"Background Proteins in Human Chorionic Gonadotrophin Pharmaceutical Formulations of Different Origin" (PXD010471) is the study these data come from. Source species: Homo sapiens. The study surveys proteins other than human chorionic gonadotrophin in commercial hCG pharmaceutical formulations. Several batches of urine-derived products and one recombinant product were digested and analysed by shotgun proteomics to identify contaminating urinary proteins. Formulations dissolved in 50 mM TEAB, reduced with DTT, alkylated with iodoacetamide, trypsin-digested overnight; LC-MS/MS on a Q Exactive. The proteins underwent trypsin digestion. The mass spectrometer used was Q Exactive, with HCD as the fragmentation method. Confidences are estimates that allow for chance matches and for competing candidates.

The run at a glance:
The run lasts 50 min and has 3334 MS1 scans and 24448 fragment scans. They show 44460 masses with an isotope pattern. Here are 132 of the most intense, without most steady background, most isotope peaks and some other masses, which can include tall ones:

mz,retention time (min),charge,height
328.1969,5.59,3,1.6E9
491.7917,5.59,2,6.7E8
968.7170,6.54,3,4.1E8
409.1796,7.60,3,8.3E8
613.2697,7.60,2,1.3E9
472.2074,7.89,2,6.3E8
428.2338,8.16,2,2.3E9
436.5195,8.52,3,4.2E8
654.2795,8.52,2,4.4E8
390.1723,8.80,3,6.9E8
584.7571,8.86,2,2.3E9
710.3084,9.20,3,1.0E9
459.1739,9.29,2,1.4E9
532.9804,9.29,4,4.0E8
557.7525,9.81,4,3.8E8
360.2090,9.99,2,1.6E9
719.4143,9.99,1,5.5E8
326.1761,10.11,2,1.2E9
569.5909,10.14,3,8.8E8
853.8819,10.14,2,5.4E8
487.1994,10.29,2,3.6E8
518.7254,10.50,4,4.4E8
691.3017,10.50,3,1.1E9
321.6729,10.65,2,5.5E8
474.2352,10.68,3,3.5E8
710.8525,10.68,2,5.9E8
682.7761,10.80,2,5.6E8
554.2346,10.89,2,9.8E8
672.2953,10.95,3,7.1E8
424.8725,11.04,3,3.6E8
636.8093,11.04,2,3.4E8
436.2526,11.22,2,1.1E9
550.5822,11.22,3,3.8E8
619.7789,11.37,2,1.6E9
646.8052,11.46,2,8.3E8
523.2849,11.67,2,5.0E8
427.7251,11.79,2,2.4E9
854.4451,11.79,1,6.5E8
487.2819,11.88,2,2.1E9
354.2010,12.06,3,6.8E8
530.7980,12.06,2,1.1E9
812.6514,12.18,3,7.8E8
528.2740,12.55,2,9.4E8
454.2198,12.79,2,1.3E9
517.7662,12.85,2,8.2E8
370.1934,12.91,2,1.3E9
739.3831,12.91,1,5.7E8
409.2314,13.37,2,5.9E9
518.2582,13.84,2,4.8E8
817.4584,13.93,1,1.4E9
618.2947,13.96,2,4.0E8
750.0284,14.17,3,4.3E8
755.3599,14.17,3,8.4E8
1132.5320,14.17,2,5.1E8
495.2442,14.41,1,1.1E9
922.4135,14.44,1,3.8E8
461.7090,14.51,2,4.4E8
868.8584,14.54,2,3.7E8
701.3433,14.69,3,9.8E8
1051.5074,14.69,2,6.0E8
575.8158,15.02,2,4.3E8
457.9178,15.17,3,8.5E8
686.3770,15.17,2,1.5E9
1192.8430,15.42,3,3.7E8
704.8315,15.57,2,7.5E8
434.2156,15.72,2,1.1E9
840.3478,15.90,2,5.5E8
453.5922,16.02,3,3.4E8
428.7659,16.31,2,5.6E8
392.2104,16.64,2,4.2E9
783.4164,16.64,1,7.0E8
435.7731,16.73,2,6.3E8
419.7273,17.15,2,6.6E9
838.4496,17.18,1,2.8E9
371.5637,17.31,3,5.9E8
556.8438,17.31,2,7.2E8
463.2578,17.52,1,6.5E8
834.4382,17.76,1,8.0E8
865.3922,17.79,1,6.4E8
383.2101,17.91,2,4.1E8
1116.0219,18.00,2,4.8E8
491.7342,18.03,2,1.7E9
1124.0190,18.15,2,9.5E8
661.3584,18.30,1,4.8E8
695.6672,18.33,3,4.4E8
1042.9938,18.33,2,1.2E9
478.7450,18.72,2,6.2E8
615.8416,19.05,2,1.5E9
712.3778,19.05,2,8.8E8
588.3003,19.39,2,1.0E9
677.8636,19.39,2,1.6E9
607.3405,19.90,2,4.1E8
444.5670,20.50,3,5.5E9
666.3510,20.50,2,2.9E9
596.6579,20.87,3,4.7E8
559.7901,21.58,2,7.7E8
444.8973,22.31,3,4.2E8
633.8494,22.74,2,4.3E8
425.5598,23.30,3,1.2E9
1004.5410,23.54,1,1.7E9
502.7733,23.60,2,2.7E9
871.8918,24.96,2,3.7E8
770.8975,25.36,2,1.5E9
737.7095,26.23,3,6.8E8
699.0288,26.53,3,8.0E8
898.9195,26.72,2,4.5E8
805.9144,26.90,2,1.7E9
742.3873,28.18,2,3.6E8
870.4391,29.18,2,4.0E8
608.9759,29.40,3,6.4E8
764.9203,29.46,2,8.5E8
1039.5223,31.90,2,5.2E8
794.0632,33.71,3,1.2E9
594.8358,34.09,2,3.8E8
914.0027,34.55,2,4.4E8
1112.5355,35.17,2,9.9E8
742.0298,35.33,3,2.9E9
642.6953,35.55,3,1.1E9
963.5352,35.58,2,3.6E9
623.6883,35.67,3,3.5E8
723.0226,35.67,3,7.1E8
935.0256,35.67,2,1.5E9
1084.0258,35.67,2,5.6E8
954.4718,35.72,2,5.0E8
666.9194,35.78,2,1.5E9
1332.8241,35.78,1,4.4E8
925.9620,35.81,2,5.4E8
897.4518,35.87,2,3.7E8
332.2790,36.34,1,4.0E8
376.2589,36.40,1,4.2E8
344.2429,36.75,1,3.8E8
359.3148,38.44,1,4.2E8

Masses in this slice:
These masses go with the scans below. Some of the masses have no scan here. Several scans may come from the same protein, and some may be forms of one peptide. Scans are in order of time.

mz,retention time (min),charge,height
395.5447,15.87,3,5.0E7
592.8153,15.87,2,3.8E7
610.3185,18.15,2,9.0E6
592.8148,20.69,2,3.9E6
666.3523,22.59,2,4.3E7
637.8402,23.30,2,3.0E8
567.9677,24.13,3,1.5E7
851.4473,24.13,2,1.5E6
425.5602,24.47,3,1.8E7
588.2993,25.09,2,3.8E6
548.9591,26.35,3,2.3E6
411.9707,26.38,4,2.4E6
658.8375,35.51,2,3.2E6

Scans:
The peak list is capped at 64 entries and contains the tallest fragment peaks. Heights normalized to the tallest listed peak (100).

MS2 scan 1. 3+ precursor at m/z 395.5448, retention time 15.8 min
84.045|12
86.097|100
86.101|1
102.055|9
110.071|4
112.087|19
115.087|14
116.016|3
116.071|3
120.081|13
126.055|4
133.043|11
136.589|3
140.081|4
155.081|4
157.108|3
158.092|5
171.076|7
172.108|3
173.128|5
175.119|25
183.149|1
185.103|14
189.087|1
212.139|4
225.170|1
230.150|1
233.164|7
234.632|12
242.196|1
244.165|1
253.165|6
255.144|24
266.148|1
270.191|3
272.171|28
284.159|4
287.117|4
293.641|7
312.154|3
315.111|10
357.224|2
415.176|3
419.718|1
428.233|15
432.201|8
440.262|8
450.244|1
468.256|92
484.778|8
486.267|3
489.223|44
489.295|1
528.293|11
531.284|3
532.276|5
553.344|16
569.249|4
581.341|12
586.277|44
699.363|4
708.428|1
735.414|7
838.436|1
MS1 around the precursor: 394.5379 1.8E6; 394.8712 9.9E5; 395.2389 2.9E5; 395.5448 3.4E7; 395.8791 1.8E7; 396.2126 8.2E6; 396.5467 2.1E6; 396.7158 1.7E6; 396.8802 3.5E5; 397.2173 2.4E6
Matches:
* ESIRLPGC(cam)PR | 0.99
Peak identities: 84.045 [imm. E-H2O], 86.097 [imm. L/I], 102.055 [a1], 112.087 [imm. R-NH3], 133.043 [imm. C(cam)], 136.589 [y2²⁺], 155.081 [PG internal], 157.108 [y1-H2O], 158.092 [y1-NH3], 175.119 [y1], 189.087 [a2], 234.632 [b4-H2O²⁺], 242.196 [IR-CO internal], 255.144 [y2-NH3], 270.191 [IR internal], 272.171 [y2], 293.641 [y5²⁺], 312.154 [b3-H2O], 315.111 [PGC(cam) internal], 357.224 [SIR internal], 415.176 [y3-NH3], 419.718 [y7-NH3²⁺], 428.233 [y7²⁺], 432.201 [y3], 468.256 [b4-H2O], 484.778 [y8²⁺], 486.267 [b4], 489.223 [y4], 528.293 [y9²⁺], 569.249 [y5-NH3], 581.341 [b5-H2O], 586.277 [y5], 699.363 [y6], 735.414 [b7-H2O], 838.436 [y7-NH3]

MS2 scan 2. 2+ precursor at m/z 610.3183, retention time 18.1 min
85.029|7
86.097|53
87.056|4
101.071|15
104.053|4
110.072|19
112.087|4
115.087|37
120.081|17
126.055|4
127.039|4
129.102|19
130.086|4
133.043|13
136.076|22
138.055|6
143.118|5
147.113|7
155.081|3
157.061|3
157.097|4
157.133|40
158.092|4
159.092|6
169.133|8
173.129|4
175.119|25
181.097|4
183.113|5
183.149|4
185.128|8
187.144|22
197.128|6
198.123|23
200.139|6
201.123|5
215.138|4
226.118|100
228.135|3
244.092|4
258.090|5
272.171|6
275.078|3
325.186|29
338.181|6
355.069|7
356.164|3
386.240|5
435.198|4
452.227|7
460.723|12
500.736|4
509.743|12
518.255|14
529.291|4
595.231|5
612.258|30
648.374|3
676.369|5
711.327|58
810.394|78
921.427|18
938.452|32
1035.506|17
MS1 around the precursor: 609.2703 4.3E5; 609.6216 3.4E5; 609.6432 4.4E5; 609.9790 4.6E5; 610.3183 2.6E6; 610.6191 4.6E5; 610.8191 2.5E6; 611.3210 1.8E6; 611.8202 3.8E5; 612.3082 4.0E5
Matches:
* ALPQVVC(cam)NYR | 0.99
Peak identities: 86.097 [imm. L/I], 87.056 [imm. N], 101.071 [imm. Q], 112.087 [imm. R-NH3], 133.043 [imm. C(cam)], 136.076 [imm. Y], 157.133 [a2], 158.092 [y1-NH3], 175.119 [y1], 185.128 [b2], 198.123 [PQ-CO internal], 200.139 [QV-CO internal], 226.118 [PQ internal], 228.135 [QV internal], 275.078 [C(cam)N internal], 325.186 [PQV internal], 338.181 [y2], 356.164 [y5²⁺], 435.198 [y3-NH3], 452.227 [y3], 509.743 [y8-NH3²⁺], 518.255 [y8²⁺], 595.231 [y4-NH3], 612.258 [y4], 711.327 [y5], 810.394 [y6], 921.427 [y7-NH3], 938.452 [y7], 1035.506 [y8]

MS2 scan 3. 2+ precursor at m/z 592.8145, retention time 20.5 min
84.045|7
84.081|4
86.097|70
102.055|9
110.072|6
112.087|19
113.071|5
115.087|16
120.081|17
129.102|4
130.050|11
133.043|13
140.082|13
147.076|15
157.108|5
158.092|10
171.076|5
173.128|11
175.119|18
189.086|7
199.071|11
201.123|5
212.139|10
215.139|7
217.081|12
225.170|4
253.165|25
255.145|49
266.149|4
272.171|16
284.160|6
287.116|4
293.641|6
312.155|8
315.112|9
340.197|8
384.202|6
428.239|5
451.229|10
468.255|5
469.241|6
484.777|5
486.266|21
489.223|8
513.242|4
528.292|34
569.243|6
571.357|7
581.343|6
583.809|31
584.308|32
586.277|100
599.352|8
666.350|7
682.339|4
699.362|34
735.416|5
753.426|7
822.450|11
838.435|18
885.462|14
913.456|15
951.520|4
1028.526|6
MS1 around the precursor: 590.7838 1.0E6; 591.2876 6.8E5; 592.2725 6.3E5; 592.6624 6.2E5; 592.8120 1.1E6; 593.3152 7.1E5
Same neutral mass as scan 1, in a different charge state, but 5 min later. The peaks in common include that scan's y2, y4, y5, y5²⁺, y6, y7²⁺, y8²⁺ and y9²⁺.
Matches:
* ESIRLPGC(cam)PR | 0.99
Peak identities: 84.045 [imm. E-H2O], 86.097 [imm. L/I], 102.055 [a1], 112.087 [imm. R-NH3], 133.043 [imm. C(cam)], 157.108 [y1-H2O], 158.092 [y1-NH3], 173.128 [SI-CO internal], 175.119 [y1], 189.086 [a2], 199.071 [b2-H2O], 201.123 [SI internal], 217.081 [b2], 255.145 [y2-NH3], 272.171 [y2], 293.641 [y5²⁺], 312.155 [b3-H2O], 315.112 [PGC(cam) internal], 428.239 [y7²⁺], 468.255 [b4-H2O], 469.241 [b4-NH3], 484.777 [y8²⁺], 486.266 [b4], 489.223 [y4], 528.292 [y9²⁺], 571.357 [a5], 581.343 [b5-H2O], 583.809 [p-H2O²⁺], 584.308 [p-H2O²⁺ M+1], 586.277 [y5], 599.352 [b5], 682.339 [y6-NH3], 699.362 [y6], 735.416 [b7-H2O], 753.426 [b7], 838.435 [y7-NH3], 885.462 [a8], 913.456 [b8], 951.520 [y8-NH3]

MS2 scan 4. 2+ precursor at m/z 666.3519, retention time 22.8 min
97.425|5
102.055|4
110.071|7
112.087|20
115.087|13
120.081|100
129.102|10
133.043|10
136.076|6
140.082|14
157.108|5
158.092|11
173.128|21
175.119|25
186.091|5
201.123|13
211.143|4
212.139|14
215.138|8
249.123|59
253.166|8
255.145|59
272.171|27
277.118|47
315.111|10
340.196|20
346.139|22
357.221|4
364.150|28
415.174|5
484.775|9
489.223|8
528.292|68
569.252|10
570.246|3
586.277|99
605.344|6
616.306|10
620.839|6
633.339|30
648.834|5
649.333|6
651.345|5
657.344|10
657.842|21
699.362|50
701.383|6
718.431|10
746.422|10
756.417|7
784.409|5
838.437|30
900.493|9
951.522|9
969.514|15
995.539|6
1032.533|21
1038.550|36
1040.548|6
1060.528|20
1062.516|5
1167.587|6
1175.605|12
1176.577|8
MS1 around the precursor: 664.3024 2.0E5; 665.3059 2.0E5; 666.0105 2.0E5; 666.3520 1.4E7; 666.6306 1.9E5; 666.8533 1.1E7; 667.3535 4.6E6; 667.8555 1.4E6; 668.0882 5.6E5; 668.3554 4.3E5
Compared with scan 3, this peptide measures about 147.07 Da heavier. Recurring here: that scan's y1, y2, y4, y5, y6, y8²⁺ and y9²⁺. Moved by the same mass: scan 3's b2 to 364.150 (b3 here), b4 to 633.339 (b5 here), b5 to 746.422 (b6 here), b7 to 900.493 (b8 here), b8 to 1060.528 (b9 here).
Matches:
* FESIRLPGC(cam)PR | 0.99
Peak identities: 102.055 [imm. E], 112.087 [imm. R-NH3], 120.081 [imm. F], 133.043 [imm. C(cam)], 157.108 [y1-H2O], 158.092 [y1-NH3], 173.128 [SI-CO internal], 175.119 [y1], 201.123 [SI internal], 211.143 [LP internal], 249.123 [a2], 255.145 [y2-NH3], 272.171 [y2], 277.118 [b2], 315.111 [PGC(cam) internal], 346.139 [b3-H2O], 357.221 [SIR internal], 364.150 [b3], 415.174 [y3-NH3], 484.775 [y8²⁺], 489.223 [y4], 528.292 [y9²⁺], 569.252 [y5-NH3], 586.277 [y5], 605.344 [a5], 616.306 [b5-NH3], 633.339 [b5], 657.344 [p-H2O²⁺], 657.842 [p-NH3²⁺], 699.362 [y6], 746.422 [b6], 838.437 [y7-NH3], 900.493 [b8], 951.522 [y8-NH3], 1032.533 [a9], 1038.550 [y9-NH3], 1060.528 [b9], 1167.587 [y10-NH3]

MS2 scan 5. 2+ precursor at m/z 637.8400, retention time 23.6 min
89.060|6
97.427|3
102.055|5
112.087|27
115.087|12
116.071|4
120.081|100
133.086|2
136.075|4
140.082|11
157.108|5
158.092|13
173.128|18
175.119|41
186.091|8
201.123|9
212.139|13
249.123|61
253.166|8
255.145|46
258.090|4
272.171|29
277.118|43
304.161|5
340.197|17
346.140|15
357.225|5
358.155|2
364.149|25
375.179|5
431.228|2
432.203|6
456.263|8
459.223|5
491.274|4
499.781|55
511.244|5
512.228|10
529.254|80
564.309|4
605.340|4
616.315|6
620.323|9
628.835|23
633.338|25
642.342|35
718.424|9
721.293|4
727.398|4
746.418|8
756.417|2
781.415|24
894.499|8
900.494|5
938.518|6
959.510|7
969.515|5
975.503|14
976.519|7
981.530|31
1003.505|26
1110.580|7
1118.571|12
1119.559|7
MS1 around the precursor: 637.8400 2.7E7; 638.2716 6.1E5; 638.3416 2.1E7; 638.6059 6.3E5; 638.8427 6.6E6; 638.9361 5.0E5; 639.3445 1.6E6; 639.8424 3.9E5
Relative to scan 4, this peptide measures about 57.02 Da lighter. Recurring here: scan 4's b2, b3, b5, b6, b8, y1 and y2. Moved by the same mass, divided by the ion's charge: that scan's b9 to 1003.505, y4 to 432.203, y5 to 529.254, y6 to 642.342, y8²⁺ to 456.263.
Matches:
* FESIRLPGCPR | 0.99
Peak identities: 102.055 [imm. E], 112.087 [imm. R-NH3], 120.081 [imm. F], 157.108 [y1-H2O], 158.092 [y1-NH3], 173.128 [SI-CO internal], 175.119 [y1], 201.123 [SI internal], 249.123 [a2], 255.145 [y2-NH3], 258.090 [PGC internal], 272.171 [y2], 277.118 [b2], 346.140 [b3-H2O], 357.225 [SIR internal], 358.155 [y3-NH3], 364.149 [b3], 375.179 [y3], 432.203 [y4], 456.263 [y8²⁺], 459.223 [b4-H2O], 491.274 [y9-NH3²⁺], 499.781 [y9²⁺], 512.228 [y5-NH3], 529.254 [y5], 564.309 [y10²⁺], 605.340 [a5], 616.315 [b5-NH3], 628.835 [p-H2O²⁺], 633.338 [b5], 642.342 [y6], 718.424 [a6], 746.418 [b6], 781.415 [y7-NH3], 894.499 [y8-NH3], 900.494 [b8], 975.503 [a9], 981.530 [y9-NH3], 1003.505 [b9], 1110.580 [y10-NH3]

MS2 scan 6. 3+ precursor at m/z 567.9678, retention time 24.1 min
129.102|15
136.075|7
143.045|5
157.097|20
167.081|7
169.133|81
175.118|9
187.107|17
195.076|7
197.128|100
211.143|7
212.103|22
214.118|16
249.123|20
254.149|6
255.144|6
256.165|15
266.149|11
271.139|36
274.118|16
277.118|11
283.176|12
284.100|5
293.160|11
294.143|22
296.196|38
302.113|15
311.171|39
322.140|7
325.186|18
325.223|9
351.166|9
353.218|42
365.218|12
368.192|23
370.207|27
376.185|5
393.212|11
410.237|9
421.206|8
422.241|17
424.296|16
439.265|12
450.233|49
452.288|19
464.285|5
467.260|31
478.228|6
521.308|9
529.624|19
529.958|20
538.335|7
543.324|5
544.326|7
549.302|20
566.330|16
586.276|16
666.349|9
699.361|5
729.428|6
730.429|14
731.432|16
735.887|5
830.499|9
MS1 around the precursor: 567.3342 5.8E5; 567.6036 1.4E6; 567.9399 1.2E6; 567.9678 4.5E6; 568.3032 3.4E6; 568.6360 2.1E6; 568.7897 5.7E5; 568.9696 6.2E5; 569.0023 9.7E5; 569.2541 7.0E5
Compared with scan 4, this peptide measures about 370.19 Da heavier. Shared peaks include scan 4's y1, y5 and y6.
Matches:
* DVRFESIRLPGC(cam)PR | 0.90
Peak identities: 175.118 [y1], 187.107 [a2], 255.144 [y2-NH3], 529.624 [y13³⁺], 529.958 [y13³⁺ M+1], 586.276 [y5], 666.349 [y11²⁺], 699.361 [y6], 735.887 [y12-NH3²⁺]

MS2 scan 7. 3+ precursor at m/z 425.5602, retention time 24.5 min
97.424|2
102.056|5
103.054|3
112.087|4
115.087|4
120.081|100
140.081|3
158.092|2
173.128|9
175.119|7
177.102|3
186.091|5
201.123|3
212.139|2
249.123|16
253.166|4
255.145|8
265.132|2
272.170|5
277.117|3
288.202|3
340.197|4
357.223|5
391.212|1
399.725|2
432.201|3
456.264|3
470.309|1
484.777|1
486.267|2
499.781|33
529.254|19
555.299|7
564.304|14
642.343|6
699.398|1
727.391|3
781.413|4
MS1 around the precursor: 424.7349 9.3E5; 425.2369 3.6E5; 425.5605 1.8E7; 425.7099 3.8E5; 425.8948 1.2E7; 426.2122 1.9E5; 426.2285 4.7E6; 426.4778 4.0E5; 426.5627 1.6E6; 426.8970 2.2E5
Same neutral mass as scan 5, at another charge. Shared peaks include that scan's y1, y2, y4, y5, y6, y8²⁺, y9²⁺ and y10²⁺.
Matches:
* FESIRLPGCPR | 0.99
Peak identities: 102.056 [imm. E], 112.087 [imm. R-NH3], 120.081 [imm. F], 158.092 [y1-NH3], 173.128 [SI-CO internal], 175.119 [y1], 201.123 [SI internal], 249.123 [a2], 255.145 [y2-NH3], 265.132 [y5²⁺], 272.170 [y2], 277.117 [b2], 357.223 [SIR internal], 391.212 [y7-NH3²⁺], 399.725 [y7²⁺], 432.201 [y4], 456.264 [y8²⁺], 470.309 [SIRL internal], 486.267 [ESIR internal], 499.781 [y9²⁺], 529.254 [y5], 555.299 [y10-H2O²⁺], 564.304 [y10²⁺], 642.343 [y6], 781.413 [y7-NH3]

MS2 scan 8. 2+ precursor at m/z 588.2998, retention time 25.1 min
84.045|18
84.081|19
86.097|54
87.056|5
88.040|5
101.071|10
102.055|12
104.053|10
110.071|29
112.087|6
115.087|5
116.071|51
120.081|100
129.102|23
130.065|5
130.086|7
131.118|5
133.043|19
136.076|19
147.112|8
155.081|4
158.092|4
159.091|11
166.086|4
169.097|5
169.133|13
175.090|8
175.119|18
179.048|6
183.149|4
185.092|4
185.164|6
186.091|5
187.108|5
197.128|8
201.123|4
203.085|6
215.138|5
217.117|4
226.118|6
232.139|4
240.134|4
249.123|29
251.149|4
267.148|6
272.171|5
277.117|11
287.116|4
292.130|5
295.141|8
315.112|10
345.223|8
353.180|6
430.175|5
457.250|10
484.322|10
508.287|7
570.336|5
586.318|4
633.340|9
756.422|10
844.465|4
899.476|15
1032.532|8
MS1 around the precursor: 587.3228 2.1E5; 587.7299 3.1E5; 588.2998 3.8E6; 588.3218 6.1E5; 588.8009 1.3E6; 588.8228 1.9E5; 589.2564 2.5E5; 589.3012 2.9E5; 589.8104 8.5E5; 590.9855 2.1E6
Matches:
* FESIRLPGC(cam)P | 0.45
Peak identities: 84.045 [imm. E-H2O], 86.097 [imm. L/I], 102.055 [imm. E], 112.087 [imm. R-NH3], 116.071 [y1], 120.081 [imm. F], 133.043 [imm. C(cam)], 249.123 [a2], 277.117 [b2], 315.112 [y3-H2O], 430.175 [y4], 633.340 [b5], 899.476 [y8]

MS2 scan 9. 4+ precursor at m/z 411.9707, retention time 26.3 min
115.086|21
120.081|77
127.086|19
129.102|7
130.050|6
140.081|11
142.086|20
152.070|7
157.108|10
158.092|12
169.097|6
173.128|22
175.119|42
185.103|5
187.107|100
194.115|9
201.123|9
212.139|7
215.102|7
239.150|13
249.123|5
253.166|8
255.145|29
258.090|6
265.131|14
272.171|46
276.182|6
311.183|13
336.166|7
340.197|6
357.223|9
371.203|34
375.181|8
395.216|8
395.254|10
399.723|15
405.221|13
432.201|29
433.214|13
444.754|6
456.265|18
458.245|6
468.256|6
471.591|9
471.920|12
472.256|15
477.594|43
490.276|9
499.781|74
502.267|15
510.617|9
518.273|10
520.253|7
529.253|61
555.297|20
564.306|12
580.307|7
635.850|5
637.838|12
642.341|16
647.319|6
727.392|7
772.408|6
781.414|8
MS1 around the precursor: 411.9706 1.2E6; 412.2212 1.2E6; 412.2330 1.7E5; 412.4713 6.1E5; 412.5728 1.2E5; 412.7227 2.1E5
Compared with scan 6, this peptide measures about 57.03 Da lighter. The peaks in common include that scan's y1. Shifted by that mass, divided by the ion's charge: that scan's y5 to 529.253, y6 to 642.341, y11²⁺ to 637.838, y13³⁺ to 510.617.
Matches:
* DVRFESIRLPGCPR | 0.99
Peak identities: 120.081 [imm. F], 157.108 [y1-H2O], 158.092 [y1-NH3], 173.128 [SI-CO internal], 175.119 [y1], 187.107 [a2], 201.123 [SI internal], 215.102 [b2], 255.145 [y2-NH3], 258.090 [PGC internal], 265.131 [y5²⁺], 272.171 [y2], 357.223 [SIR internal], 371.203 [b3], 375.181 [y3], 399.723 [y7²⁺], 405.221 [b10³⁺], 432.201 [y4], 456.265 [y8²⁺], 477.594 [y12³⁺], 490.276 [a4], 499.781 [y9²⁺], 502.267 [b8²⁺], 510.617 [y13³⁺], 518.273 [b4], 520.253 [RFES internal], 529.253 [y5], 555.297 [y10-H2O²⁺], 564.306 [y10²⁺], 635.850 [b11²⁺], 637.838 [y11²⁺], 642.341 [y6], 647.319 [b5], 781.414 [y7-NH3]

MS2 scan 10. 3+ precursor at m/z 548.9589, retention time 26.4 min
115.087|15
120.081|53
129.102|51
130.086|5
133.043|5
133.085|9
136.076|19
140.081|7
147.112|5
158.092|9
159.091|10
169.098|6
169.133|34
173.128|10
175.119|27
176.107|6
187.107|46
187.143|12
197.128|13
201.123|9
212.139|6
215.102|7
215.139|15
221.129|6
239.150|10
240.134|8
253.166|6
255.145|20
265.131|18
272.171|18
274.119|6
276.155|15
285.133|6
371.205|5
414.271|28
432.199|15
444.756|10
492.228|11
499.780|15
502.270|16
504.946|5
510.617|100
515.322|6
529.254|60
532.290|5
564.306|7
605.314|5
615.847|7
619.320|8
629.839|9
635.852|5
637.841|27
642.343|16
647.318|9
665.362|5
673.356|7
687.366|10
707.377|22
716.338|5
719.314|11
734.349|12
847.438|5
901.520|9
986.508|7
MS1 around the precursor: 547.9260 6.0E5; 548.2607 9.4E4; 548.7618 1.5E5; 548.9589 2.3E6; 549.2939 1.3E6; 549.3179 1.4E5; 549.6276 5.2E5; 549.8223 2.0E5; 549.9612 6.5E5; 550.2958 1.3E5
Same neutral mass as scan 9, at another charge and at about the same time. Shared peaks include scan 9's y4, y5, y5²⁺, y6, y9²⁺, y10²⁺, y11²⁺ and y13³⁺.
Matches:
* DVRFESIRLPGCPR | 0.99
Peak identities: 120.081 [imm. F], 158.092 [y1-NH3], 173.128 [SI-CO internal], 175.119 [y1], 187.107 [a2], 201.123 [SI internal], 215.102 [b2], 255.145 [y2-NH3], 265.131 [y5²⁺], 272.171 [y2], 371.205 [b3], 432.199 [y4], 499.780 [y9²⁺], 502.270 [b8²⁺], 510.617 [y13³⁺], 529.254 [y5], 532.290 [VRFE internal], 564.306 [y10²⁺], 619.320 [a5], 635.852 [b11²⁺], 637.841 [y11²⁺], 642.343 [y6], 647.318 [b5], 687.366 [b12²⁺], 707.377 [y12-NH3²⁺], 716.338 [b6-H2O], 734.349 [b6], 847.438 [b7], 986.508 [b8-NH3]

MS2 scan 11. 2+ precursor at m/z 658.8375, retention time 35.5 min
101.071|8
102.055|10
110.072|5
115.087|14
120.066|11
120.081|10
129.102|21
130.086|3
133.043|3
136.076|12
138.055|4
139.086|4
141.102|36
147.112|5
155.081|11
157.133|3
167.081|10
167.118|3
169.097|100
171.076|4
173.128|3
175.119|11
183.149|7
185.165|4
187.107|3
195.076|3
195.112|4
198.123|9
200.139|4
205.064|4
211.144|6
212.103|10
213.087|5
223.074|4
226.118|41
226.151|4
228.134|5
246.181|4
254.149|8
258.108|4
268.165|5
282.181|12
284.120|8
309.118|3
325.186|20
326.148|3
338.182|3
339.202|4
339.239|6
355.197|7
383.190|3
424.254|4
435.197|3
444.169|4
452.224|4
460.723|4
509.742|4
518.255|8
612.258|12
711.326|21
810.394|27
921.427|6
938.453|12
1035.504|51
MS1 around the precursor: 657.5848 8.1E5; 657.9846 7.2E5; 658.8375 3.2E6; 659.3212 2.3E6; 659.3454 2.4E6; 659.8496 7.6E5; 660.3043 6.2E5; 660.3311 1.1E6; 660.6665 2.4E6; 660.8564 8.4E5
Against scan 2, this peptide measures about 97.04 Da heavier. The peaks in common include that scan's y2, y3, y4, y5, y6, y7, y8 and y8²⁺.
Matches:
* PALPQVVC(cam)NYR | 0.99
Peak identities: 101.071 [imm. Q], 133.043 [imm. C(cam)], 136.076 [imm. Y], 141.102 [a2], 169.097 [b2], 175.119 [y1], 183.149 [LP-CO internal], 198.123 [PQ-CO internal], 200.139 [QV-CO internal], 211.144 [LP internal], 226.118 [PQ internal], 228.134 [QV internal], 282.181 [b3], 325.186 [PQV internal], 338.182 [y2], 339.202 [LPQ internal], 424.254 [PQVV internal], 435.197 [y3-NH3], 452.224 [y3], 509.742 [y8-NH3²⁺], 518.255 [y8²⁺], 612.258 [y4], 711.326 [y5], 810.394 [y6], 921.427 [y7-NH3], 938.453 [y7], 1035.504 [y8]

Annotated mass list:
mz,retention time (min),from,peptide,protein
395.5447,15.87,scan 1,ESIRLPGC(cam)PR,CGB3 (or a close relative)
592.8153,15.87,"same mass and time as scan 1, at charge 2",ESIRLPGC(cam)PR,CGB3 (or a close relative)
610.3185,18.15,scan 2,ALPQVVC(cam)NYR,CGB3 (or a close relative)
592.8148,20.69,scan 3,ESIRLPGC(cam)PR,CGB3 (or a close relative)
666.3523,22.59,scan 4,FESIRLPGC(cam)PR,CGB3 (or a close relative)
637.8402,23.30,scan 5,FESIRLPGCPR,CGB3 (or a close relative)
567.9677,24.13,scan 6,DVRFESIRLPGC(cam)PR,CGB3 (or a close relative)
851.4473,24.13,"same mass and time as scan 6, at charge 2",DVRFESIRLPGC(cam)PR,CGB3 (or a close relative)
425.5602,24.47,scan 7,FESIRLPGCPR,CGB3 (or a close relative)
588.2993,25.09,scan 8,FESIRLPGC(cam)P (only a guess),"CGB3 (or a close relative), if the peptide is right"
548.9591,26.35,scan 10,DVRFESIRLPGCPR,CGB3 (or a close relative)
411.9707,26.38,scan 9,DVRFESIRLPGCPR,CGB3 (or a close relative)
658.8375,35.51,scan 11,PALPQVVC(cam)NYR,CGB3 (or a close relative)

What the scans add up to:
- Scans 1, 2, 3, 4, 5, 6, 7, 9, 10 and 11: 5 peptides of Choriogonadotropin subunit beta 3 (CGB3, P0DN86). These scans cover residues 70-94 of its 165 residues. Each could also come from a close relative. Scan 8 may belong here too.